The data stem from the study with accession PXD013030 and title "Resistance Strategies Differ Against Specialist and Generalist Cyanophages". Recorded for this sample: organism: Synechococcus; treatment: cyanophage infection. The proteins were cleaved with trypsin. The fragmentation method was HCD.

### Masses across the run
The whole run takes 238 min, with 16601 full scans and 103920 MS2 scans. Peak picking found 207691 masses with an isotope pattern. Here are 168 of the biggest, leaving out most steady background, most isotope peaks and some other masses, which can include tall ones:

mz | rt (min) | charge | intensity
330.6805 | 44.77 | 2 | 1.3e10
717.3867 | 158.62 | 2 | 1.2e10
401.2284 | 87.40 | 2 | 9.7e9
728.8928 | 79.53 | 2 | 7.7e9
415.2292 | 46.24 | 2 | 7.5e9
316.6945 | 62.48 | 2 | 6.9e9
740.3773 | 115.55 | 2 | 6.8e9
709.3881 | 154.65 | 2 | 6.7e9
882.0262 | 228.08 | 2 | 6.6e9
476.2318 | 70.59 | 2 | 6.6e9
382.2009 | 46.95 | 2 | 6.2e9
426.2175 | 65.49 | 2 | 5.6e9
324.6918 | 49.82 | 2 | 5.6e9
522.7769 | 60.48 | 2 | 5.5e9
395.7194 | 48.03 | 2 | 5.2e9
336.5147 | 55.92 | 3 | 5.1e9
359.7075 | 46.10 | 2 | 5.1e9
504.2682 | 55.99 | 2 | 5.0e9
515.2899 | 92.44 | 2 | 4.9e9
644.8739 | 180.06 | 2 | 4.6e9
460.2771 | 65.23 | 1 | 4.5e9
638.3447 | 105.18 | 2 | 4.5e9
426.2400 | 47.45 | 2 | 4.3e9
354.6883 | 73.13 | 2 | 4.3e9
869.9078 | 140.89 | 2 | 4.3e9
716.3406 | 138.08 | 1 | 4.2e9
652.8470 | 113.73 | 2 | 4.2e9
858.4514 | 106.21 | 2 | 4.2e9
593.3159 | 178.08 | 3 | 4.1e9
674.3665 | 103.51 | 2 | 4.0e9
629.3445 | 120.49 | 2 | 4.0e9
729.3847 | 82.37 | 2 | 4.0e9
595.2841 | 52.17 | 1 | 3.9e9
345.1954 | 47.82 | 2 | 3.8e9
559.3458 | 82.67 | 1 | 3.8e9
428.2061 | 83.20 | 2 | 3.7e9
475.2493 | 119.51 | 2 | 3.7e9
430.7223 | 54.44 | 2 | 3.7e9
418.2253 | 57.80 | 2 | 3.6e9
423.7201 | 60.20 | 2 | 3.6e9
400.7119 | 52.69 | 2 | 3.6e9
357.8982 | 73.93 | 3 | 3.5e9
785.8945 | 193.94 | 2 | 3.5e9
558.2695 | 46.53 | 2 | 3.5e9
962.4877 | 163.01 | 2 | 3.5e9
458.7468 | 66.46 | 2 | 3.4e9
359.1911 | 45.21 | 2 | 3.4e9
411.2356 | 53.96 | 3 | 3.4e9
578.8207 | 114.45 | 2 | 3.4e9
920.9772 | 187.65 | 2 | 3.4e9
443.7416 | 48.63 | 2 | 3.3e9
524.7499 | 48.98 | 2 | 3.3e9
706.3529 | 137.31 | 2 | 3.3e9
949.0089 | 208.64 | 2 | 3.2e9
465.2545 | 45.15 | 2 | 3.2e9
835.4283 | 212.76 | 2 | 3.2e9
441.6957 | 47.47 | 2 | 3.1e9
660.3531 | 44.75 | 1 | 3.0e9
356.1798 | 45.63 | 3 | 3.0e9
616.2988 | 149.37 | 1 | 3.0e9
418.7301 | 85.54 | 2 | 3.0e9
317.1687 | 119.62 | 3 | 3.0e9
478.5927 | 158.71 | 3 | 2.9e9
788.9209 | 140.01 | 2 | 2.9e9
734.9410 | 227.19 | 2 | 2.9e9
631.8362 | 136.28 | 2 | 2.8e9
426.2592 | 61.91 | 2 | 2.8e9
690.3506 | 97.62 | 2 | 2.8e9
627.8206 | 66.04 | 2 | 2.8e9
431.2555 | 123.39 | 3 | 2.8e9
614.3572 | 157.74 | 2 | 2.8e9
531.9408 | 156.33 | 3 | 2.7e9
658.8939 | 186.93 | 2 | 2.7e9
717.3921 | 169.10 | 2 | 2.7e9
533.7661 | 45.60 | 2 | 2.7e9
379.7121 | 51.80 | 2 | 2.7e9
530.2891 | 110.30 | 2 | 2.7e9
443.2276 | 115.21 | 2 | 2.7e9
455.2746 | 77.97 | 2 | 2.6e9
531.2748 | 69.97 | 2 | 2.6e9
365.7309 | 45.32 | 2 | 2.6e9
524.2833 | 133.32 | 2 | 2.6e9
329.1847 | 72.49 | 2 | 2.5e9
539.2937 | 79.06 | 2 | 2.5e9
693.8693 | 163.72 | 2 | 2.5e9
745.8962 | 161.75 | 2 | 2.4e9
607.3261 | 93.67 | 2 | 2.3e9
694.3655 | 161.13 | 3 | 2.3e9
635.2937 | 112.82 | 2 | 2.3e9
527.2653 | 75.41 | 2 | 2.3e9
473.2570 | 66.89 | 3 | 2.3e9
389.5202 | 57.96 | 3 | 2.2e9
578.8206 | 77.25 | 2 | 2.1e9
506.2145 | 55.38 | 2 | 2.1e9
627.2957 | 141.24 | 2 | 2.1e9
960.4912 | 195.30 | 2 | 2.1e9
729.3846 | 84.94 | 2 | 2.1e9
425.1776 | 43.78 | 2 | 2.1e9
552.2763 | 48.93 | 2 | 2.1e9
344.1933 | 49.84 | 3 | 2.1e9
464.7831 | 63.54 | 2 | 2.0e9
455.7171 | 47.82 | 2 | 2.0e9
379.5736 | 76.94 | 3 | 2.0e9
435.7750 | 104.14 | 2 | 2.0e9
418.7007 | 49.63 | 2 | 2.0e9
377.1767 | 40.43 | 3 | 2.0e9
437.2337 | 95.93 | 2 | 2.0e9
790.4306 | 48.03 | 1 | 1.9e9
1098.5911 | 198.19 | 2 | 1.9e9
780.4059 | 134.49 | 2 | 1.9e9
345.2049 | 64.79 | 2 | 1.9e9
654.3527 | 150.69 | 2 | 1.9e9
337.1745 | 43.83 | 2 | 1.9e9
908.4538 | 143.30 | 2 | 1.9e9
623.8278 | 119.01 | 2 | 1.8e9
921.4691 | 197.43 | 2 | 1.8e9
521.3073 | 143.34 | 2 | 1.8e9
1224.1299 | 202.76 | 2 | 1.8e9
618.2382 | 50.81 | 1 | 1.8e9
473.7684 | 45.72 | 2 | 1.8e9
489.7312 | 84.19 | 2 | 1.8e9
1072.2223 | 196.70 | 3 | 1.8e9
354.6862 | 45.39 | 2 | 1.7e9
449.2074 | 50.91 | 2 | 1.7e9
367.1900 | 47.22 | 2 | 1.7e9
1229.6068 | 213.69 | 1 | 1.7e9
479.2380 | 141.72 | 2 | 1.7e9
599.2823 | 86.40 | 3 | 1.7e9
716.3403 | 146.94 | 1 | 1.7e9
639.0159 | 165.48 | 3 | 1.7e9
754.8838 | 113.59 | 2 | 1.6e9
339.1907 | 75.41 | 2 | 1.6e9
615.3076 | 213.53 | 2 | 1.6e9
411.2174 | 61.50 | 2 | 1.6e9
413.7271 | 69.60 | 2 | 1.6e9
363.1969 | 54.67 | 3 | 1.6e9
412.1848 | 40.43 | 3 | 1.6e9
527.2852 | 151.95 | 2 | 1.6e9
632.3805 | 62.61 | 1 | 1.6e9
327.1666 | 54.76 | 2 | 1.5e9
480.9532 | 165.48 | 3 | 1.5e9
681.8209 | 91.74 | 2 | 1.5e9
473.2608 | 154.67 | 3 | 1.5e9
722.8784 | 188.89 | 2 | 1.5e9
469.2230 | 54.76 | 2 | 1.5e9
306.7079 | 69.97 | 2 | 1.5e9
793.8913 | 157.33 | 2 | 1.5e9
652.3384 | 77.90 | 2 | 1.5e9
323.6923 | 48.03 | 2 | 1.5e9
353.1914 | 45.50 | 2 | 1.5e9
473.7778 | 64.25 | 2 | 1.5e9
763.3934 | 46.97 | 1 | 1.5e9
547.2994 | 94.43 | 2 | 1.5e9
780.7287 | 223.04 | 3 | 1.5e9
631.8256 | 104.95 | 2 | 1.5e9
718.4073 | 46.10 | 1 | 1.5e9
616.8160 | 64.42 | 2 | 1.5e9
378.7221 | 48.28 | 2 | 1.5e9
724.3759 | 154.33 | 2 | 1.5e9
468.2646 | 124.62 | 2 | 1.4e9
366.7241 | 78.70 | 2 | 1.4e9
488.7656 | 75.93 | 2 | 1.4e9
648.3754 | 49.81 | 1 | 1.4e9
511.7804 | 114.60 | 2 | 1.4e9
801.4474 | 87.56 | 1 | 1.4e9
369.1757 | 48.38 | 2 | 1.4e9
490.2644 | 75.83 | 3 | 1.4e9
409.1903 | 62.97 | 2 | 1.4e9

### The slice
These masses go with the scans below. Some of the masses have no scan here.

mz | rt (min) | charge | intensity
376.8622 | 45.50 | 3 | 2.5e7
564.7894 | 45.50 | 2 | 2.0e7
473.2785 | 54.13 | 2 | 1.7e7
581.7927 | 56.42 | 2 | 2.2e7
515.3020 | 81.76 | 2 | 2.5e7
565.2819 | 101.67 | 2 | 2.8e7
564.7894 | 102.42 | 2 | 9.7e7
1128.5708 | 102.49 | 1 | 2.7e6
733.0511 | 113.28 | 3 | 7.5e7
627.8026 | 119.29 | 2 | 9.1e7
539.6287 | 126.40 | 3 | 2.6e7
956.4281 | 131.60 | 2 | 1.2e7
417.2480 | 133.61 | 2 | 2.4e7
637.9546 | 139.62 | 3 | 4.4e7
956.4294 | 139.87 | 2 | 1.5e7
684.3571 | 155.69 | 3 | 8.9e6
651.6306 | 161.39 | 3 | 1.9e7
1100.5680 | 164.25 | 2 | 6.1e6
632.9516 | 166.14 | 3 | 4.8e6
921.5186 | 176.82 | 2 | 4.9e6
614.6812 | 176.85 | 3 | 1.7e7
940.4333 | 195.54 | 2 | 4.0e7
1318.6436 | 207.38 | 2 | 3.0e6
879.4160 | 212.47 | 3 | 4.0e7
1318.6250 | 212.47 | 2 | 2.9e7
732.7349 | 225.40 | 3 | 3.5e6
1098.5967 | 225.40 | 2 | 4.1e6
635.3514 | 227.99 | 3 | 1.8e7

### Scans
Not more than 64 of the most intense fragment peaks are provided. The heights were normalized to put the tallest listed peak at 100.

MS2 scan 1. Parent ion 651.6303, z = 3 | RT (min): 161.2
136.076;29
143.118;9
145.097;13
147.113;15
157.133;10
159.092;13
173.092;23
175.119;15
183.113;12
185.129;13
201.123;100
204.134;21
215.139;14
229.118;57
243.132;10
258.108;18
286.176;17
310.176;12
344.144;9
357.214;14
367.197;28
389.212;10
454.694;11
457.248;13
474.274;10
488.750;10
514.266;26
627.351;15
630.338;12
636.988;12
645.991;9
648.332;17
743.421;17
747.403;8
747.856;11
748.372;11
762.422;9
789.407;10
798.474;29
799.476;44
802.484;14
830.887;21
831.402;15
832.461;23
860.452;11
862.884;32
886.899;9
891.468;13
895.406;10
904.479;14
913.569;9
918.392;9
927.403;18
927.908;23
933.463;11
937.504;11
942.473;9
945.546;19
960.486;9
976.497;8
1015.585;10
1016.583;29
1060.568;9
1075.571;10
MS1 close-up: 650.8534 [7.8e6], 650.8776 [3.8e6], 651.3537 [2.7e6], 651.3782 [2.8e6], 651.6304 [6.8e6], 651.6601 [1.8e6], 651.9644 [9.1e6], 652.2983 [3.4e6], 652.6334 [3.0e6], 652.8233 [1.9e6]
Peaks accounted for: 204.13 y1, 367.20 y2, 514.27 y3, 627.35 y4, 942.47 y6, 747.86 y10²⁺, 862.88 y12²⁺, 927.40 y13²⁺, 229.12 b2, 344.14 b3, 830.89 y12-CH4SO²⁺, 895.41 y13-CH4SO²⁺, 918.39 y13-H2O²⁺, 201.12 a2, 136.08 Imm-Y, 159.09 Imm-W, 927.91 y13²⁺ M+1
Proposed peptides:
- VEDDYNKM(+15.99)WEIFYK(+57.02) - 70%

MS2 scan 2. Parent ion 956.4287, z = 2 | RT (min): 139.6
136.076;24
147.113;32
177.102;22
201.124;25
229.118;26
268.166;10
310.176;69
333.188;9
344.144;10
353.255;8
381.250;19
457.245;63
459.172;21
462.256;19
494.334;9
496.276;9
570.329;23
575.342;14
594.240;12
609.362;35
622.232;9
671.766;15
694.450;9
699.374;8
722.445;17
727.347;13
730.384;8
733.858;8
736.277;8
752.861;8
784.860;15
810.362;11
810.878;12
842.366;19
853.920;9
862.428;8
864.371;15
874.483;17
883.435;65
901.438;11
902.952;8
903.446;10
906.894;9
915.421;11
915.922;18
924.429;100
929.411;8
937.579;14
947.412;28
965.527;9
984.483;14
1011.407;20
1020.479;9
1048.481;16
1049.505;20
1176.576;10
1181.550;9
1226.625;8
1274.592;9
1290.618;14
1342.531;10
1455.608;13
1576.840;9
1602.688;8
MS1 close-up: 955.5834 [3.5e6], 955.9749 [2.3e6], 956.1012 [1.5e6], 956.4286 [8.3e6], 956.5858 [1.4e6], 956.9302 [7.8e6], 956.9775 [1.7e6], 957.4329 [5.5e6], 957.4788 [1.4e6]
Peaks accounted for: 147.11 y1, 310.18 y2, 457.25 y3, 570.33 y4, 699.37 y5, 901.44 y6, 1048.48 y7, 1176.58 y8, 1290.62 y9, 727.35 y10²⁺, 784.86 y11²⁺, 842.37 y12²⁺, 906.89 y13²⁺, 229.12 b2, 344.14 b3, 459.17 b4, 622.23 b5, 736.28 b6, 864.37 b7, 1011.41 b8, 1342.53 b10, 671.77 b10²⁺, 1455.61 b11, 1602.69 b12, 883.44 y6-H2O, 984.48 y7-CH4SO, 1226.63 y9-CH4SO, 752.86 y11-CH4SO²⁺, 947.41 b8-CH4SO, 201.12 a2, 594.24 a5, 924.43 precursor-CH4SO²⁺, 136.08 Imm-Y
Proposed peptides:
- VEDDYNKM(+15.99)W(+15.99)EIFYK - 90%

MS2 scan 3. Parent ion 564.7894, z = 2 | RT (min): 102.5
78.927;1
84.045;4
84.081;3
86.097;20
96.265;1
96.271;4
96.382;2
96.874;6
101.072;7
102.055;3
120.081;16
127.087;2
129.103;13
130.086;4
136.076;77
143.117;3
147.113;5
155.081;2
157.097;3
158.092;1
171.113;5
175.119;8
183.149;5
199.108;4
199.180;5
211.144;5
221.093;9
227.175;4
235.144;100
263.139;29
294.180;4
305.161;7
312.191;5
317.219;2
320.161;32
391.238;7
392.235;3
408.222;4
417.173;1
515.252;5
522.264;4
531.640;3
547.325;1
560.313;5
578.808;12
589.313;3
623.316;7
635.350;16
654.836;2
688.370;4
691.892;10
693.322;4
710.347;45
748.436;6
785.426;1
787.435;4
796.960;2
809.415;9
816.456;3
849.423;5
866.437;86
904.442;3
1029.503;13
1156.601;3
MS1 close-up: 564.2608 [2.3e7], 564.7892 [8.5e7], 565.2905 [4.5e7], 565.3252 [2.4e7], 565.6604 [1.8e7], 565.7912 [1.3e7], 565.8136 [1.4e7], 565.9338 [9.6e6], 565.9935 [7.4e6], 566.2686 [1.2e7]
Peaks accounted for: 147.11 y1, 294.18 y2, 408.22 y3, 522.26 y4, 623.32 y5, 710.35 y6, 809.42 y7, 866.44 y8, 1029.50 y9, 515.25 y9²⁺, 263.14 b2, 320.16 b3, 129.10 y1-H2O, 130.09 y1-NH3, 693.32 y6-NH3, 235.14 a2, 157.10 GV internal, 221.09 YG internal, 417.17 STNN internal, 84.08 Imm-K-NH3, 120.08 Imm-F, 136.08 Imm-Y
Proposed peptides:
- VYGVSTNNFK - 99%

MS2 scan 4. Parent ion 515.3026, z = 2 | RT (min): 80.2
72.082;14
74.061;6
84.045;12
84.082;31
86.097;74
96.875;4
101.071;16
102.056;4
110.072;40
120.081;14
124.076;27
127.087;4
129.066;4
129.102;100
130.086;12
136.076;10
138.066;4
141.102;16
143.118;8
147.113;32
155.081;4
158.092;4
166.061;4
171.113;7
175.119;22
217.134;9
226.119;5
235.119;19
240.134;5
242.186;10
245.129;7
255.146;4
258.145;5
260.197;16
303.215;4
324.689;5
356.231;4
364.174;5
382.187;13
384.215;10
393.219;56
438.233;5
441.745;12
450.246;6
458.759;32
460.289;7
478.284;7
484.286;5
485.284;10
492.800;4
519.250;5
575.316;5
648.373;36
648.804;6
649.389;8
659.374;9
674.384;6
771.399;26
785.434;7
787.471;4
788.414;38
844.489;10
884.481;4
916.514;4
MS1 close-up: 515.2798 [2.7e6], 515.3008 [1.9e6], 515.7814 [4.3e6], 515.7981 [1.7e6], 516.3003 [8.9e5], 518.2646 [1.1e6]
Peaks accounted for: 175.12 y1, 659.37 y5, 788.41 y6, 916.51 y7, 458.76 y7²⁺, 242.19 b2, 158.09 y1-NH3, 450.25 y7-NH3²⁺, 84.05 Imm-E-H2O, 84.08 Imm-K-NH3, 86.10 Imm-L/I, 102.06 Imm-E
Proposed peptides:
- IKEEELLR - 95%
Apparently also in the isolation window: FPHPIYQK, 2+, precursor 515.28. Ions: 147.11 y1, 245.13 b2, 382.19 b3, 438.23 y3, 648.37 y5, 785.43 y6

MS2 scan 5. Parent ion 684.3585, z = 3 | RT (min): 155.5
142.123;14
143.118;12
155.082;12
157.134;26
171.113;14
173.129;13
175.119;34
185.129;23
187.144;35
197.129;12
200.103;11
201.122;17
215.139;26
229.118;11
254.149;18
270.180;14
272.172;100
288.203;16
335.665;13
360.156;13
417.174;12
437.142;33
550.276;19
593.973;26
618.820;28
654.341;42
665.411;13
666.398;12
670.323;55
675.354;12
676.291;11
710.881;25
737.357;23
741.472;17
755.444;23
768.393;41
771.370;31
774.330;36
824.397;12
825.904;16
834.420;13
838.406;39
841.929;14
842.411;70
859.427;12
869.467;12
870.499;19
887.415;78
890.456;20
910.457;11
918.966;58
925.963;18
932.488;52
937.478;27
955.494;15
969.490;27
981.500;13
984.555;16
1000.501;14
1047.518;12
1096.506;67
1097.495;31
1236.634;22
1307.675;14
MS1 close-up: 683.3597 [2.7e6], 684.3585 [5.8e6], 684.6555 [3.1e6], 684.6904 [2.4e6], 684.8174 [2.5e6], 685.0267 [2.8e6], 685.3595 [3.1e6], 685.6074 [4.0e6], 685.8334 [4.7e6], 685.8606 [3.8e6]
Peaks accounted for: 175.12 y1, 737.36 y6, 838.41 y7, 937.48 y8, 1236.63 y11, 618.82 y11²⁺, 1307.68 y12, 654.34 y12²⁺, 710.88 y13²⁺, 768.39 y14²⁺, 841.93 y15²⁺, 890.46 y16²⁺, 593.97 y16³⁺, 918.97 y17²⁺, 969.49 y18²⁺, 215.14 b2, 910.46 y17-NH3²⁺, 197.13 b2-H2O, 254.15 b3-H2O, 187.14 a2, 360.16 PFD internal, 417.17 GPFD internal
Proposed peptides:
- ITGPFDLAGGK(+57.02)VTGTEQFR - 70%

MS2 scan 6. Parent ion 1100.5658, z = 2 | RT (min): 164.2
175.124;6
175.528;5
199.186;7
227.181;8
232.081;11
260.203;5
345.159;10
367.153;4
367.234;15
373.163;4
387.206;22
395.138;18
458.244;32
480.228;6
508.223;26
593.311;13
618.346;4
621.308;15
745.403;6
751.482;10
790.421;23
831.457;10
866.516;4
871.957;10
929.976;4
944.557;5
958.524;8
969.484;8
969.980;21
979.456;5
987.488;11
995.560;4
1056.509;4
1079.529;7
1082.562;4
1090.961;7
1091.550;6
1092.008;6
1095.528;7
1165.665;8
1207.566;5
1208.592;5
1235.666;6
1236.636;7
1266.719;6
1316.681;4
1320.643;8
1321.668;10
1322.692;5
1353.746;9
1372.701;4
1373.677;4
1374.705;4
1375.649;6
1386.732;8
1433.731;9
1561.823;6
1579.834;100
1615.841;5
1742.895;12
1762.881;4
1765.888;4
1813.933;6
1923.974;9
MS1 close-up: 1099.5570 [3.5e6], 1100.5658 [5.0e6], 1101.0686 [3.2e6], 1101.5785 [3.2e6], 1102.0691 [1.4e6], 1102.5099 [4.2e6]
Peaks accounted for: 751.48 y6, 866.52 y7, 995.56 y8, 1165.67 y10, 1266.72 y11, 1353.75 y12, 1579.83 y14, 790.42 y14²⁺, 1742.90 y15, 871.96 y15²⁺, 1813.93 y16, 987.49 y17²⁺, 387.21 b3, 458.24 b4, 621.31 b5, 1561.82 y14-H2O, 593.31 a5, 1091.55 precursor-H2O²⁺, 345.16 IC(+57.02)A internal, 395.14 C(+57.02)AY internal, 508.22 IC(+57.02)AY internal
Proposed peptides:
- IIC(+57.02)AYPESTGLEDHLQIIK - 90%

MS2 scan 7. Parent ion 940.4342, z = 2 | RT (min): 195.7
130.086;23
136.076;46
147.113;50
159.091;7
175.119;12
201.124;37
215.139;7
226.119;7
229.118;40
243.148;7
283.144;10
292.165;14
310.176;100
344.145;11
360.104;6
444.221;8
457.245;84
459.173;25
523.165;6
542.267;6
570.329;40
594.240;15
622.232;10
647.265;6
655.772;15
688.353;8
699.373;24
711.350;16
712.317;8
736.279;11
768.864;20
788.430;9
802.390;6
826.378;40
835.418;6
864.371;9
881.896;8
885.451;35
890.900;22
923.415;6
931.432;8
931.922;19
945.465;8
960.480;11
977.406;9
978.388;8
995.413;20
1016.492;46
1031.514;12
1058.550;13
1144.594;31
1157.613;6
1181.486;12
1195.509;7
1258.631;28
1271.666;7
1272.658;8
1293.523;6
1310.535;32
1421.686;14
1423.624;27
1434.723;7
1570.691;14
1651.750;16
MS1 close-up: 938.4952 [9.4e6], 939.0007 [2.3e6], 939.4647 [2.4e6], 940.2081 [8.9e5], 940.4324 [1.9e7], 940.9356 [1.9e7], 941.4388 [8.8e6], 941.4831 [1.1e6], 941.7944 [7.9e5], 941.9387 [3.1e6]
Against scan 2, this peptide measures about 31.99 Da lighter. Shared peaks include that scan's b5, b6, b7, y1, y2, y3, y4 and y5. Shifted by that mass, divided by the ion's charge: scan 2's b10 to 1310.54, b10²⁺ to 655.77, b11 to 1423.62, b12 to 1570.69, y7 to 1016.49.
Peaks accounted for: 147.11 y1, 310.18 y2, 457.25 y3, 570.33 y4, 699.37 y5, 885.45 y6, 1016.49 y7, 1144.59 y8, 1258.63 y9, 1421.69 y10, 711.35 y10²⁺, 768.86 y11²⁺, 1651.75 y12, 826.38 y12²⁺, 890.90 y13²⁺, 229.12 b2, 344.15 b3, 459.17 b4, 622.23 b5, 736.28 b6, 864.37 b7, 995.41 b8, 1181.49 b9, 1310.54 b10, 655.77 b10²⁺, 1423.62 b11, 712.32 b11²⁺, 1570.69 b12, 130.09 y1-NH3, 292.17 y2-H2O, 881.90 y13-H2O²⁺, 977.41 b8-H2O, 978.39 b8-NH3, 201.12 a2, 594.24 a5, 931.43 precursor-H2O²⁺, 931.92 precursor-NH3²⁺, 360.10 EDD internal, 523.17 EDDY internal, 136.08 Imm-Y, 159.09 Imm-W
Proposed peptides:
- VEDDYNKMWEIFYK - 99%

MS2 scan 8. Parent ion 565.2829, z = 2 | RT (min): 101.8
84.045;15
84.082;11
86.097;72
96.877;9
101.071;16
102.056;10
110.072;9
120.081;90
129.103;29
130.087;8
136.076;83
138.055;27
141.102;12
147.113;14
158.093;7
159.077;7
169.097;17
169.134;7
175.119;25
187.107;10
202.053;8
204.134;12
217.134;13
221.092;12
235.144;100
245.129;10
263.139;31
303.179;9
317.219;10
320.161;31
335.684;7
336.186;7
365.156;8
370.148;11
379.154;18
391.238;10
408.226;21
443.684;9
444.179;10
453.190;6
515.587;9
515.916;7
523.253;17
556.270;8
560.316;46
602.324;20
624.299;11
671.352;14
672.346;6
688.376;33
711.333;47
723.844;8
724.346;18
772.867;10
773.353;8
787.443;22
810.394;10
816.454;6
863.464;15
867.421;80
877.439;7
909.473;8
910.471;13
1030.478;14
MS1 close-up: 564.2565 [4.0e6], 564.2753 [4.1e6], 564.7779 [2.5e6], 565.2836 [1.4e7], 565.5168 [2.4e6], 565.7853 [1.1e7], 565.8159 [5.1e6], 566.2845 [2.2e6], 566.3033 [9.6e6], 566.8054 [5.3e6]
Compared with scan 3, the neutral mass is about 0.99 Da heavier. Shared peaks include scan 3's b2, b3, y1 and y3. Shifted by that mass: scan 3's y4 to 523.25, y5 to 624.30, y6 to 711.33, y7 to 810.39, y8 to 867.42.
Peaks accounted for: 147.11 y1, 408.23 y3, 523.25 y4, 624.30 y5, 711.33 y6, 810.39 y7, 867.42 y8, 1030.48 y9, 263.14 b2, 320.16 b3, 129.10 y1-H2O, 130.09 y1-NH3, 245.13 b2-H2O, 235.14 a2, 556.27 precursor-H2O²⁺, 169.10 VS-H2O internal, 187.11 VS internal, 221.09 YG internal, 84.08 Imm-K-NH3, 120.08 Imm-F, 136.08 Imm-Y
Proposed peptides:
- VYGVSTN(+0.98)NFK - 95%

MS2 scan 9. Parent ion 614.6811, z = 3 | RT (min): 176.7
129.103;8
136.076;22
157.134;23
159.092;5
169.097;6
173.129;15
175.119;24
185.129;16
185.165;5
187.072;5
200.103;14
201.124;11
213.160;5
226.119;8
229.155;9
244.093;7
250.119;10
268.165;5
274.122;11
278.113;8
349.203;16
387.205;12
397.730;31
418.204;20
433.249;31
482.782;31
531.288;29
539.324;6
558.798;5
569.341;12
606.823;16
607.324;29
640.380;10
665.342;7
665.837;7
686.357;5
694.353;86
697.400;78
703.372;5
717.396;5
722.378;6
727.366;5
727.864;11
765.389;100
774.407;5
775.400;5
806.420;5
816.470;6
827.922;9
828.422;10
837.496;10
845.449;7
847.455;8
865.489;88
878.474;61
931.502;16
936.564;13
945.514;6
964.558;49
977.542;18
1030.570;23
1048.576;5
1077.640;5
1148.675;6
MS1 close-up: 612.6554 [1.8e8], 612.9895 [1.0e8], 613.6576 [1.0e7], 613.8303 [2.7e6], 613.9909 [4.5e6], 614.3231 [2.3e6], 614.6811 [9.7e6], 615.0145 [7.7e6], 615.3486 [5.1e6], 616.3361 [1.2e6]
Peaks accounted for: 175.12 y1, 418.20 y3, 531.29 y4, 694.35 y5, 765.39 y6, 878.47 y7, 977.54 y8, 1048.58 y9, 569.34 b5, 640.38 b6, 697.40 b7, 349.20 b7²⁺, 397.73 b8²⁺, 865.49 b9, 433.25 b9²⁺, 964.56 b10, 482.78 b10²⁺, 1077.64 b11, 539.32 b11²⁺, 1148.68 b12, 1030.57 y9-H2O, 837.50 a9, 936.56 a10, 157.13 LA-CO internal, 169.10 PA internal, 185.13 LA internal, 185.17 VL-CO internal, 213.16 VL internal, 226.12 AGP internal, 244.09 NE internal, 268.17 PAV internal, 136.08 Imm-Y
Proposed peptides:
- RIEAVAGPAVLAYLNER - 99%

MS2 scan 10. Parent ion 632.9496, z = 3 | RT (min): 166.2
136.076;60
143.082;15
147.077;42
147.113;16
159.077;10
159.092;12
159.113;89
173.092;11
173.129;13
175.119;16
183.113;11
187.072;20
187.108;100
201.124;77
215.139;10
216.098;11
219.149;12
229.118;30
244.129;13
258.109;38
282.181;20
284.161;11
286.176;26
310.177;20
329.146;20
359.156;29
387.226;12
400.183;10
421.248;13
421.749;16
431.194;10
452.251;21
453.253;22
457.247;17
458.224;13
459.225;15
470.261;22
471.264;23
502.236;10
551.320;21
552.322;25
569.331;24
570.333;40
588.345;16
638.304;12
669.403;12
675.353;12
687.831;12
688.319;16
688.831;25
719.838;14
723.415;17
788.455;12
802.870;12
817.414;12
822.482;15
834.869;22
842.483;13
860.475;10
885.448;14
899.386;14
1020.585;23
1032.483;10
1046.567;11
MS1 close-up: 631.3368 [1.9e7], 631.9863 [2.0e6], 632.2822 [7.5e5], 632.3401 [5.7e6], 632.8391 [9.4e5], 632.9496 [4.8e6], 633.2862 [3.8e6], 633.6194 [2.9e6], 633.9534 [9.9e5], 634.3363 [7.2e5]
Compared with scan 2, the neutral mass is about 15.02 Da lighter. The peaks in common include scan 2's b2, y1, y2, y3 and y4. Moved by the same mass, divided by the ion's charge: that scan's y10²⁺ to 719.84, y12²⁺ to 834.87, y13²⁺ to 899.39.
Peaks accounted for: 147.11 y1, 310.18 y2, 457.25 y3, 570.33 y4, 885.45 y6, 1032.48 y7, 638.30 y9²⁺, 719.84 y10²⁺, 834.87 y12²⁺, 899.39 y13²⁺, 229.12 b2, 147.08 y2-NH3²⁺, 552.32 y4-H2O, 802.87 y12-CH4SO²⁺, 201.12 a2, 136.08 Imm-Y, 159.09 Imm-W
Proposed peptides:
- VEDDYN(+0.98)KM(+15.99)WEIFYK - 98%

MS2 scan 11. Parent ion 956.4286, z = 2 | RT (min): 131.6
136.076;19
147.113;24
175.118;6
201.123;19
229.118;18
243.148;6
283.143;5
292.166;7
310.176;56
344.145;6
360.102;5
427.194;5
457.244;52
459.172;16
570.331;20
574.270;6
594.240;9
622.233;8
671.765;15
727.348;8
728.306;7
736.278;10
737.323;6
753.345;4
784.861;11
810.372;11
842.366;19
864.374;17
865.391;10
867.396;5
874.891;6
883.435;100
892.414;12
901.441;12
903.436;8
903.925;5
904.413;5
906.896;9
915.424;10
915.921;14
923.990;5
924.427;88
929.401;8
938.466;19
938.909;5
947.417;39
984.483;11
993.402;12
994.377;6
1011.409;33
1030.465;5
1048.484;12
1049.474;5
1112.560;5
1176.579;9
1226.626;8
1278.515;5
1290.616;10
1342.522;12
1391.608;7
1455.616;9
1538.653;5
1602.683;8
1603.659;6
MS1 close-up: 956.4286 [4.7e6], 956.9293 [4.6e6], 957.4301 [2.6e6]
Same precursor as scan 2, but 8 min earlier. The peaks in common include that scan's y6, y7, y8, y9, y10²⁺, y11²⁺, y12²⁺ and y13²⁺.
Peaks accounted for: 147.11 y1, 310.18 y2, 457.24 y3, 570.33 y4, 901.44 y6, 1048.48 y7, 1176.58 y8, 1290.62 y9, 727.35 y10²⁺, 784.86 y11²⁺, 842.37 y12²⁺, 906.90 y13²⁺, 229.12 b2, 344.15 b3, 459.17 b4, 622.23 b5, 736.28 b6, 864.37 b7, 1011.41 b8, 1342.52 b10, 671.77 b10²⁺, 1455.62 b11, 728.31 b11²⁺, 1602.68 b12, 292.17 y2-H2O, 883.44 y6-H2O, 984.48 y7-CH4SO, 1030.47 y7-H2O, 1226.63 y9-CH4SO, 810.37 y12-CH4SO²⁺, 874.89 y13-CH4SO²⁺, 993.40 b8-H2O, 994.38 b8-NH3, 1391.61 b11-CH4SO, 201.12 a2, 594.24 a5, 924.43 precursor-CH4SO²⁺, 947.42 precursor-H2O²⁺, 243.15 NK internal, 360.10 EDD internal, 136.08 Imm-Y
Proposed peptides:
- VEDDYNKM(+15.99)W(+15.99)EIFYK - 75%

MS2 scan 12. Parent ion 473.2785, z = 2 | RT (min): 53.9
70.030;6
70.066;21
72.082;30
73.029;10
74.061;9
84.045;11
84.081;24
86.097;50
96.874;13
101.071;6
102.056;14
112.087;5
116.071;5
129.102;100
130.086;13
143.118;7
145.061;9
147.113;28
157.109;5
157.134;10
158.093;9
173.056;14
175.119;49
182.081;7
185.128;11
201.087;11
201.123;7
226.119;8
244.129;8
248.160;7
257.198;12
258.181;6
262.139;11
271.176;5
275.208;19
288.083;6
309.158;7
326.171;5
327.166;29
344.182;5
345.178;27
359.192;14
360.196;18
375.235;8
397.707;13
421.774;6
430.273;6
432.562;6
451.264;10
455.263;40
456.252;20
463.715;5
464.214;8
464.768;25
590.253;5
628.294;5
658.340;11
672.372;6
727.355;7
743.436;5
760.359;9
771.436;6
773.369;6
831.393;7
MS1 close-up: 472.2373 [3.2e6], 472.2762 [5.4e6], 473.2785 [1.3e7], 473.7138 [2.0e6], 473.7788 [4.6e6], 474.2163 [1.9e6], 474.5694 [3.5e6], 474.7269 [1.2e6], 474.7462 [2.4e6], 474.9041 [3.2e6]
Peaks accounted for: no assignments
Proposed peptides: unidentified

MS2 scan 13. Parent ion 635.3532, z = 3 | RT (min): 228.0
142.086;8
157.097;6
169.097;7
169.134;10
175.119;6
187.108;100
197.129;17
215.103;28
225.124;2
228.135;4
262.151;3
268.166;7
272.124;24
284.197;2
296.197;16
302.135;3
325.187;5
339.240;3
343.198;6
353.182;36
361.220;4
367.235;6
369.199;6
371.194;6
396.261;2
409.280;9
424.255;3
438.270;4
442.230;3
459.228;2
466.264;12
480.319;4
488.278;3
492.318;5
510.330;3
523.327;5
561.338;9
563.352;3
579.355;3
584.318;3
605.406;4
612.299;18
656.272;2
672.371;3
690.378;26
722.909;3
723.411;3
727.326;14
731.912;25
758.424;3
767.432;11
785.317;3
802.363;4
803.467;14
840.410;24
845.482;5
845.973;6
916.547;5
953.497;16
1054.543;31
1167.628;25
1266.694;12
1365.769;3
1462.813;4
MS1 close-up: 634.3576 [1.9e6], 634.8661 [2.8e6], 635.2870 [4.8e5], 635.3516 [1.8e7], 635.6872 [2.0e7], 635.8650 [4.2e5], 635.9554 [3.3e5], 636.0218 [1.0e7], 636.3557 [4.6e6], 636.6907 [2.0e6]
Peaks accounted for: 175.12 y1, 369.20 y3, 612.30 y5, 727.33 y6, 840.41 y7, 953.50 y8, 1054.54 y9, 1167.63 y10, 584.32 y10²⁺, 1266.69 y11, 1365.77 y12, 1462.81 y13, 731.91 y13²⁺, 767.43 y14²⁺, 845.48 y16²⁺, 215.10 b2, 272.12 b3, 371.19 b4, 442.23 b5, 722.91 y13-H2O²⁺, 758.42 y14-H2O²⁺, 353.18 b4-H2O, 187.11 a2, 343.20 a4, 157.10 VG internal, 169.10 AP internal, 169.13 PV-CO internal, 197.13 PV internal, 228.14 GVA internal, 268.17 VAP internal, 296.20 PVV internal, 325.19 GVAP internal, 367.24 VAPV internal, 409.28 PVVL internal, 510.33 PVVLT internal, 723.41 y13-H2O²⁺ M+1
Proposed peptides:
- DVGVAPVVLTILDGWGHR - 99%

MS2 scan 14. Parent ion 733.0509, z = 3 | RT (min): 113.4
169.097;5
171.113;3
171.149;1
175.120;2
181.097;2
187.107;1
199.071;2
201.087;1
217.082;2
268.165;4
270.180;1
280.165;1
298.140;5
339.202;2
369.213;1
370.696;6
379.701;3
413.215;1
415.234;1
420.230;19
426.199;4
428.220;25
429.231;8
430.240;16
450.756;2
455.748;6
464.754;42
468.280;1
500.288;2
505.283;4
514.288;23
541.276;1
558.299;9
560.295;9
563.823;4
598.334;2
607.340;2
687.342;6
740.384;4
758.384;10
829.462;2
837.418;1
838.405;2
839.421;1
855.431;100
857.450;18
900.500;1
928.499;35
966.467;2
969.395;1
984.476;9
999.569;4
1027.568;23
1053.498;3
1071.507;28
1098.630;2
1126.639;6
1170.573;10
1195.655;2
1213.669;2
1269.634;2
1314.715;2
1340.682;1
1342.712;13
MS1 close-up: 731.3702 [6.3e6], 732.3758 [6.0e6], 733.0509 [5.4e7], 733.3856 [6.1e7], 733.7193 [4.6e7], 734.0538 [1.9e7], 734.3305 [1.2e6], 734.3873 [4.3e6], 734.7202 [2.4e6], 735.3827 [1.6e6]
Peaks accounted for: 175.12 y1, 430.24 y4, 558.30 y5, 687.34 y6, 855.43 y8, 428.22 y8²⁺, 984.48 y9, 1071.51 y10, 1170.57 y11, 1269.63 y12, 1340.68 y13, 560.30 b4, 379.70 b6²⁺, 429.23 b7²⁺, 928.50 b8, 464.75 b8²⁺, 1027.57 b9, 514.29 b9²⁺, 1126.64 b10, 563.82 b10²⁺, 1213.67 b11, 607.34 b11²⁺, 1342.71 b12, 413.22 y4-NH3, 541.28 y5-NH3, 837.42 y8-H2O, 838.41 y8-NH3, 966.47 y9-H2O, 1053.50 y10-H2O, 740.38 b6-H2O, 370.70 b6-H2O²⁺, 420.23 b7-H2O²⁺, 455.75 b8-H2O²⁺, 505.28 b9-H2O²⁺, 1195.66 b11-H2O, 598.33 b11-H2O²⁺, 900.50 a8, 999.57 a9, 1314.72 a12, 169.10 PA internal, 171.11 VA internal, 187.11 VS internal, 199.07 SE-H2O internal, 201.09 AE internal, 217.08 SE internal, 270.18 VAV internal, 298.14 EPA internal, 369.21 PTVA internal, 426.20 PAEQ internal, 468.28 PTVAV internal
Proposed peptides:
- RQFQPTVAVVSEPAEQPASR - 99%

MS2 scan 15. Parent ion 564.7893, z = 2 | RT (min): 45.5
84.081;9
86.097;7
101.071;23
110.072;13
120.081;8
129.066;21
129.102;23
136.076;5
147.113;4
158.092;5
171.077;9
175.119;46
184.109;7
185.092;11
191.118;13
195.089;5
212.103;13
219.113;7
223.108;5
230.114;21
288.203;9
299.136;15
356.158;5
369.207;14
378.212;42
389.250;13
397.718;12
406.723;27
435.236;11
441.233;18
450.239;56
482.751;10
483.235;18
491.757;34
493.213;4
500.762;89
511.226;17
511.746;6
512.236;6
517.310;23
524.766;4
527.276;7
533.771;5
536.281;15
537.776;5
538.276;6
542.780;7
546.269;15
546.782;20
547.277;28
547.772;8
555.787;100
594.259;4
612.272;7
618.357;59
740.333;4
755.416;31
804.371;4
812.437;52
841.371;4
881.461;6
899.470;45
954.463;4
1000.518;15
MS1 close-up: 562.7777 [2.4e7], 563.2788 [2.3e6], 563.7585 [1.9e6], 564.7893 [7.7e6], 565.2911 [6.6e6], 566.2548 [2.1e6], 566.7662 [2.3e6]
Peaks accounted for: 175.12 y1, 288.20 y2, 389.25 y3, 517.31 y4, 618.36 y5, 755.42 y6, 378.21 y6²⁺, 812.44 y7, 406.72 y7²⁺, 899.47 y8, 450.24 y8²⁺, 1000.52 y9, 500.76 y9²⁺, 536.28 y10²⁺, 129.07 b2, 230.11 b3, 511.23 b6, 612.27 b7, 740.33 b8, 954.46 b10, 158.09 y1-NH3, 369.21 y6-H2O²⁺, 397.72 y7-H2O²⁺, 881.46 y8-H2O, 441.23 y8-H2O²⁺, 491.76 y9-H2O²⁺, 527.28 y10-H2O²⁺, 212.10 b3-H2O, 299.14 b4-H2O, 356.16 b5-H2O, 493.21 b6-H2O, 594.26 b7-H2O, 101.07 a2, 483.24 a6, 555.79 precursor-H2O²⁺, 195.09 GH internal, 86.10 Imm-L/I, 110.07 Imm-H
Proposed peptides:
- GATSGHTQTLR - 90%

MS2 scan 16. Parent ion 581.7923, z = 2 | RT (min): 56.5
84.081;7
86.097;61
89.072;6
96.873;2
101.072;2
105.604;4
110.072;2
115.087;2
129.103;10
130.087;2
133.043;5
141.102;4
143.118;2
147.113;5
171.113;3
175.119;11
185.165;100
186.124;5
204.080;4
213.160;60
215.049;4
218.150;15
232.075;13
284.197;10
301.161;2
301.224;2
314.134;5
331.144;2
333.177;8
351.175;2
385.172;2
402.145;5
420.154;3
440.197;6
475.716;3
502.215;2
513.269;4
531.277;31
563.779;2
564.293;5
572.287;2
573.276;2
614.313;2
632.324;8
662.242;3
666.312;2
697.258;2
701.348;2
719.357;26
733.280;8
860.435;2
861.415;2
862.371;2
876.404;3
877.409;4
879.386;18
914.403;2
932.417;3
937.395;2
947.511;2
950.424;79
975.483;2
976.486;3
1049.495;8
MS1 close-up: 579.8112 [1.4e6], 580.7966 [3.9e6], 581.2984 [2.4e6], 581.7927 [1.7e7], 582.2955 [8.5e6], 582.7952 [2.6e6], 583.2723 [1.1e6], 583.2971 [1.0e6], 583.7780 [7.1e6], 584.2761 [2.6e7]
Peaks accounted for: 147.11 y1, 218.15 y2, 333.18 y3, 531.28 y5, 632.32 y6, 719.36 y7, 879.39 y8, 440.20 y8²⁺, 950.42 y9, 475.72 y9²⁺, 1049.50 y10, 213.16 b2, 284.20 b3, 129.10 y1-H2O, 130.09 y1-NH3, 513.27 y5-H2O, 614.31 y6-H2O, 701.35 y7-H2O, 351.18 y7-H2O²⁺, 932.42 y9-H2O, 185.17 a2, 573.28 precursor-NH3²⁺, 143.12 VA-CO internal, 171.11 VA internal, 204.08 AC(+57.02)-CO internal, 232.08 AC(+57.02) internal, 314.13 PTN(+0.98) internal, 331.14 VAC(+57.02) internal, 385.17 PTN(+0.98)A internal, 420.15 AC(+57.02)ST internal, 84.08 Imm-K-NH3, 86.10 Imm-L/I, 133.04 Imm-C(cam)
Proposed peptides:
- IVAC(+57.02)STPTN(+0.98)AK - 99%

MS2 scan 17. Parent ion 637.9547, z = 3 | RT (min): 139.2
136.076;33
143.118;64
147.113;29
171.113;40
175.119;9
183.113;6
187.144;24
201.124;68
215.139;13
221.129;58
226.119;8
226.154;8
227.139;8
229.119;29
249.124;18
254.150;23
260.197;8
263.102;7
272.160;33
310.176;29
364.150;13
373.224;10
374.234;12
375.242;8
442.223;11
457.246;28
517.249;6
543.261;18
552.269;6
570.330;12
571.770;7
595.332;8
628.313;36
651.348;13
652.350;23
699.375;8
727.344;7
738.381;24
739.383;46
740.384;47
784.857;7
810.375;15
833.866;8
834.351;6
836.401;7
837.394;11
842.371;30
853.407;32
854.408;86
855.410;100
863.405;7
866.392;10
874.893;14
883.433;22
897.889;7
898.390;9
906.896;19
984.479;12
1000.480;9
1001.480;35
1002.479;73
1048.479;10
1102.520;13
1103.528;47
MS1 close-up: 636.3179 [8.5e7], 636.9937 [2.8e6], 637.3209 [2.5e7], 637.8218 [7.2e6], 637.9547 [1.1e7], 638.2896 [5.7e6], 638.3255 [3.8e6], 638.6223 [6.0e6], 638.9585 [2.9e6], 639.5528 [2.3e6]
Compared with scan 7, this peptide measures about 31.99 Da heavier. Shared peaks include that scan's b2, y1, y2, y3, y4 and y5. Shifted by that mass, divided by the ion's charge: scan 7's y7 to 1048.48, y10²⁺ to 727.34, y11²⁺ to 784.86, y12²⁺ to 842.37, y13²⁺ to 906.90.
Peaks accounted for: 147.11 y1, 310.18 y2, 457.25 y3, 570.33 y4, 699.38 y5, 1048.48 y7, 727.34 y10²⁺, 784.86 y11²⁺, 842.37 y12²⁺, 906.90 y13²⁺, 229.12 b2, 833.87 y12-NH3²⁺, 897.89 y13-H2O²⁺, 898.39 y13-NH3²⁺, 201.12 a2, 136.08 Imm-Y
Proposed peptides:
- VEDDYNKM(+31.99)WEIFYK - 55%
- VEDDYNKMW(+31.99)EIFYK - 35%
Positional isomers that this scan does not fully resolve.

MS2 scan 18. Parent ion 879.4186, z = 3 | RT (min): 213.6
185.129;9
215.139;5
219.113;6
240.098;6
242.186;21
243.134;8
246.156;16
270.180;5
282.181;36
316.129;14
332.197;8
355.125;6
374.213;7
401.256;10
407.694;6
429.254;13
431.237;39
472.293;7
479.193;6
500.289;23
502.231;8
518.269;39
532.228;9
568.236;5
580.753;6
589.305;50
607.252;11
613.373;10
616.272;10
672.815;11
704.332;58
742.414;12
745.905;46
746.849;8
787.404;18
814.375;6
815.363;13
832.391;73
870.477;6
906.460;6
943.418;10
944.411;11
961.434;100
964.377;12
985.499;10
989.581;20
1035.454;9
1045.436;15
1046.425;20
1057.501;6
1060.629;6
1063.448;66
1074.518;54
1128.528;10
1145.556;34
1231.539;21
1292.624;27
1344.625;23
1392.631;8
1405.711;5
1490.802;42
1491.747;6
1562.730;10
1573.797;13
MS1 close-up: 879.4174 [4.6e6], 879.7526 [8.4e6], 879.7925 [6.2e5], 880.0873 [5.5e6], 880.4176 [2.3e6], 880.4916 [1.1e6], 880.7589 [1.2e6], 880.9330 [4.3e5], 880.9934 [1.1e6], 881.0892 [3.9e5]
Peaks accounted for: 246.16 y2, 374.21 y3, 431.24 y4, 518.27 y5, 589.31 y6, 704.33 y7, 832.39 y8, 961.43 y9, 1074.52 y10, 1145.56 y11, 1292.62 y12, 1405.71 y13, 1573.80 y15, 787.40 y15²⁺, 316.13 b2, 479.19 b3, 607.25 b4, 964.38 b8, 1063.45 b9, 1231.54 b11, 1344.63 b12, 1562.73 b14, 814.38 y8-H2O, 815.36 y8-NH3, 407.69 y8-H2O²⁺, 943.42 y9-H2O, 944.41 y9-NH3, 1057.50 y10-NH3, 1128.53 y11-NH3, 1045.44 b9-H2O, 1046.43 b9-NH3, 1035.45 a9, 185.13 AL internal, 215.14 IE-CO internal, 219.11 FA internal, 243.13 IE internal, 282.18 PAL internal, 332.20 ALF internal, 500.29 PALFA internal, 613.37 PALFAI internal
Proposed peptides:
- WEYQN(+0.98)GQGVPALFAIEQDASGQAR - 90%

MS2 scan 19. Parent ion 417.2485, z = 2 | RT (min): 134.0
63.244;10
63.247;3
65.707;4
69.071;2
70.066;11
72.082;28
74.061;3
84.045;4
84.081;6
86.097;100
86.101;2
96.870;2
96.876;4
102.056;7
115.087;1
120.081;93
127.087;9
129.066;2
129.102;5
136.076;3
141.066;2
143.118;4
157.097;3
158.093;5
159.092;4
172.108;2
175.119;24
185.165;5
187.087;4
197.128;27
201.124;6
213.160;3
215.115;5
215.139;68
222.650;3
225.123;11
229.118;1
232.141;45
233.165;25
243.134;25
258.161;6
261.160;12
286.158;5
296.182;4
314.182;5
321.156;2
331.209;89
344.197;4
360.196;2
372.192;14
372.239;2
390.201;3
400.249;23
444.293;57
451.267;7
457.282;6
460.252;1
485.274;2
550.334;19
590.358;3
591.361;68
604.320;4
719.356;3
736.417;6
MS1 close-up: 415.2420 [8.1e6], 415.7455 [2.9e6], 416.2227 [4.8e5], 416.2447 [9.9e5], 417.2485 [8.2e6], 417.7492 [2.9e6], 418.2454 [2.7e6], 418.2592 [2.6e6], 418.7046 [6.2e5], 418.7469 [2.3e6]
Peaks accounted for: 175.12 y1, 331.21 y3, 444.29 y4, 222.65 y4²⁺, 591.36 y5, 296.18 y5²⁺, 243.13 b2, 390.20 b3, 158.09 y1-NH3, 314.18 y3-NH3, 225.12 b2-H2O, 372.19 b3-H2O, 485.27 b4-H2O, 102.06 a1, 215.14 a2, 129.10 GV-CO internal, 157.10 GV internal, 233.17 IF-CO internal, 261.16 IF internal, 72.08 Imm-V, 84.05 Imm-E-H2O, 86.10 Imm-L/I, 120.08 Imm-F
Proposed peptides:
- EIFIGVR - 85%

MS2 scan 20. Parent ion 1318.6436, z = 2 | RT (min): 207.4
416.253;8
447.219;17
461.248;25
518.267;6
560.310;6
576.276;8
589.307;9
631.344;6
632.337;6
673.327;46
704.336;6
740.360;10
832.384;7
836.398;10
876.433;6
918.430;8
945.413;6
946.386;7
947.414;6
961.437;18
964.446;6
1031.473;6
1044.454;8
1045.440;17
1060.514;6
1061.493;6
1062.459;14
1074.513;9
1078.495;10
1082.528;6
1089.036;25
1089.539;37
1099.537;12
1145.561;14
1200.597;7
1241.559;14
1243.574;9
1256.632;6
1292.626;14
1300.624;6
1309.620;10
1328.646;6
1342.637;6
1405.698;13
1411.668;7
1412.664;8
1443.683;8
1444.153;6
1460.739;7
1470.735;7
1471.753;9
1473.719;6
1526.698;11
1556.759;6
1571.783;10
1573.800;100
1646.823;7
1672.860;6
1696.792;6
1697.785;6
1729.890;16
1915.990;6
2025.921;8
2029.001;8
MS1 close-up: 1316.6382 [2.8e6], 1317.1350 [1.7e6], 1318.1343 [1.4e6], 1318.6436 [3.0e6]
Peaks accounted for: 518.27 y5, 589.31 y6, 704.34 y7, 832.38 y8, 961.44 y9, 1074.51 y10, 1145.56 y11, 1292.63 y12, 1405.70 y13, 1573.80 y15, 1672.86 y16, 1729.89 y17, 2029.00 y20, 1062.46 b9, 1556.76 y15-NH3, 946.39 b8-NH3, 1044.45 b9-H2O, 1045.44 b9-NH3, 1309.62 precursor-NH3²⁺
Proposed peptides:
- WEYQNGQGVPALFAIEQDASGQAR picked at isotope +1 - 90%

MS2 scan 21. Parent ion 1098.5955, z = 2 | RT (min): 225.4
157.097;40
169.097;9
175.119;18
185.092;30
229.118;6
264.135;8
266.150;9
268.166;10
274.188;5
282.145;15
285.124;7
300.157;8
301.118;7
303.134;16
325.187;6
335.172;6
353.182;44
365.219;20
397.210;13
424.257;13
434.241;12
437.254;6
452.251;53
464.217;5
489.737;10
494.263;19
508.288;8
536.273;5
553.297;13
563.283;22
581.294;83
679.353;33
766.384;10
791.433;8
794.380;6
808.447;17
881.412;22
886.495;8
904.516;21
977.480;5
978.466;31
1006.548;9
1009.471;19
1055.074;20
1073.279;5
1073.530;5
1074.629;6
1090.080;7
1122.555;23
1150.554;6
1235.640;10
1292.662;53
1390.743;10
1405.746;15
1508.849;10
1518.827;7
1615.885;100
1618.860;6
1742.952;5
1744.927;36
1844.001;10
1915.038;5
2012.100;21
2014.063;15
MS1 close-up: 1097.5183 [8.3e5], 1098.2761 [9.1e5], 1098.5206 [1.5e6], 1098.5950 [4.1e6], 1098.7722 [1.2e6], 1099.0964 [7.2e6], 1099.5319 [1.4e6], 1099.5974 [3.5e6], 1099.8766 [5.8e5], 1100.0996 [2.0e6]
Peaks accounted for: 175.12 y1, 274.19 y2, 437.25 y3, 508.29 y4, 679.35 y6, 794.38 y7, 881.41 y8, 1009.47 y9, 1122.56 y10, 1235.64 y11, 1292.66 y12, 1405.75 y13, 1518.83 y14, 1615.89 y15, 808.45 y15²⁺, 1744.93 y16, 1844.00 y17, 1915.04 y18, 2012.10 y19, 1006.55 y19²⁺, 1055.07 y20²⁺, 185.09 b2, 282.15 b3, 353.18 b4, 452.25 b5, 581.29 b6, 791.43 b8, 904.52 b9, 1074.63 b11, 264.14 b3-H2O, 335.17 b4-H2O, 434.24 b5-H2O, 563.28 b6-H2O, 157.10 a2, 325.19 a4, 424.26 a5, 553.30 a6, 1090.08 precursor-NH3²⁺, 169.10 PA internal, 229.12 VE internal, 266.15 PPA internal, 268.17 PAV internal, 300.16 AVE internal, 365.22 PPAV internal, 397.21 PAVE internal, 494.26 PPAVE internal
Proposed peptides:
- SPPAVEPLLGLLQSDGNAYVR - 90%

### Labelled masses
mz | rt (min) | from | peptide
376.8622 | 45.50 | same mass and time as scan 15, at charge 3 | GATSGHTQTLR
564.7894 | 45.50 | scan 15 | GATSGHTQTLR
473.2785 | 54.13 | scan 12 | unassigned
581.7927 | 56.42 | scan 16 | IVAC(+57.02)STPTN(+0.98)AK
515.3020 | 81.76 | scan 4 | IKEEELLR
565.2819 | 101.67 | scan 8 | VYGVSTN(+0.98)NFK
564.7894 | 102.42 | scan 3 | VYGVSTNNFK
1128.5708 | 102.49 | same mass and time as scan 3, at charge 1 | VYGVSTNNFK
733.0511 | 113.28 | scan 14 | RQFQPTVAVVSEPAEQPASR
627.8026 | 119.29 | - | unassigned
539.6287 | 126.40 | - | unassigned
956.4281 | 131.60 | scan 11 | VEDDYNKM(+15.99)W(+15.99)EIFYK (uncertain)
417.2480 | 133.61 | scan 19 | EIFIGVR
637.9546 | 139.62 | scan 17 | VEDDYNKM(+31.99)WEIFYK (site uncertain)
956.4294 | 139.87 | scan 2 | VEDDYNKM(+15.99)W(+15.99)EIFYK
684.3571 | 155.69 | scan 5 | ITGPFDLAGGK(+57.02)VTGTEQFR (uncertain)
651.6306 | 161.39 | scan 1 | VEDDYNKM(+15.99)WEIFYK(+57.02) (uncertain)
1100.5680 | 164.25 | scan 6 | IIC(+57.02)AYPESTGLEDHLQIIK
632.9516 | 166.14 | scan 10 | VEDDYN(+0.98)KM(+15.99)WEIFYK
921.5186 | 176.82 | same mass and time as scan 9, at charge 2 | RIEAVAGPAVLAYLNER
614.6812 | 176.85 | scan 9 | RIEAVAGPAVLAYLNER
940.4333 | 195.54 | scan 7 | VEDDYNKMWEIFYK
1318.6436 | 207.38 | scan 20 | WEYQNGQGVPALFAIEQDASGQAR picked at isotope +1
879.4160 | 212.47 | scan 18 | WEYQN(+0.98)GQGVPALFAIEQDASGQAR
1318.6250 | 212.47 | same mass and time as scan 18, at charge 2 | WEYQN(+0.98)GQGVPALFAIEQDASGQAR
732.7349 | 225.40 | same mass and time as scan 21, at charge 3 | SPPAVEPLLGLLQSDGNAYVR
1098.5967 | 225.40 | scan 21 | SPPAVEPLLGLLQSDGNAYVR
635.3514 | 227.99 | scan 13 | DVGVAPVVLTILDGWGHR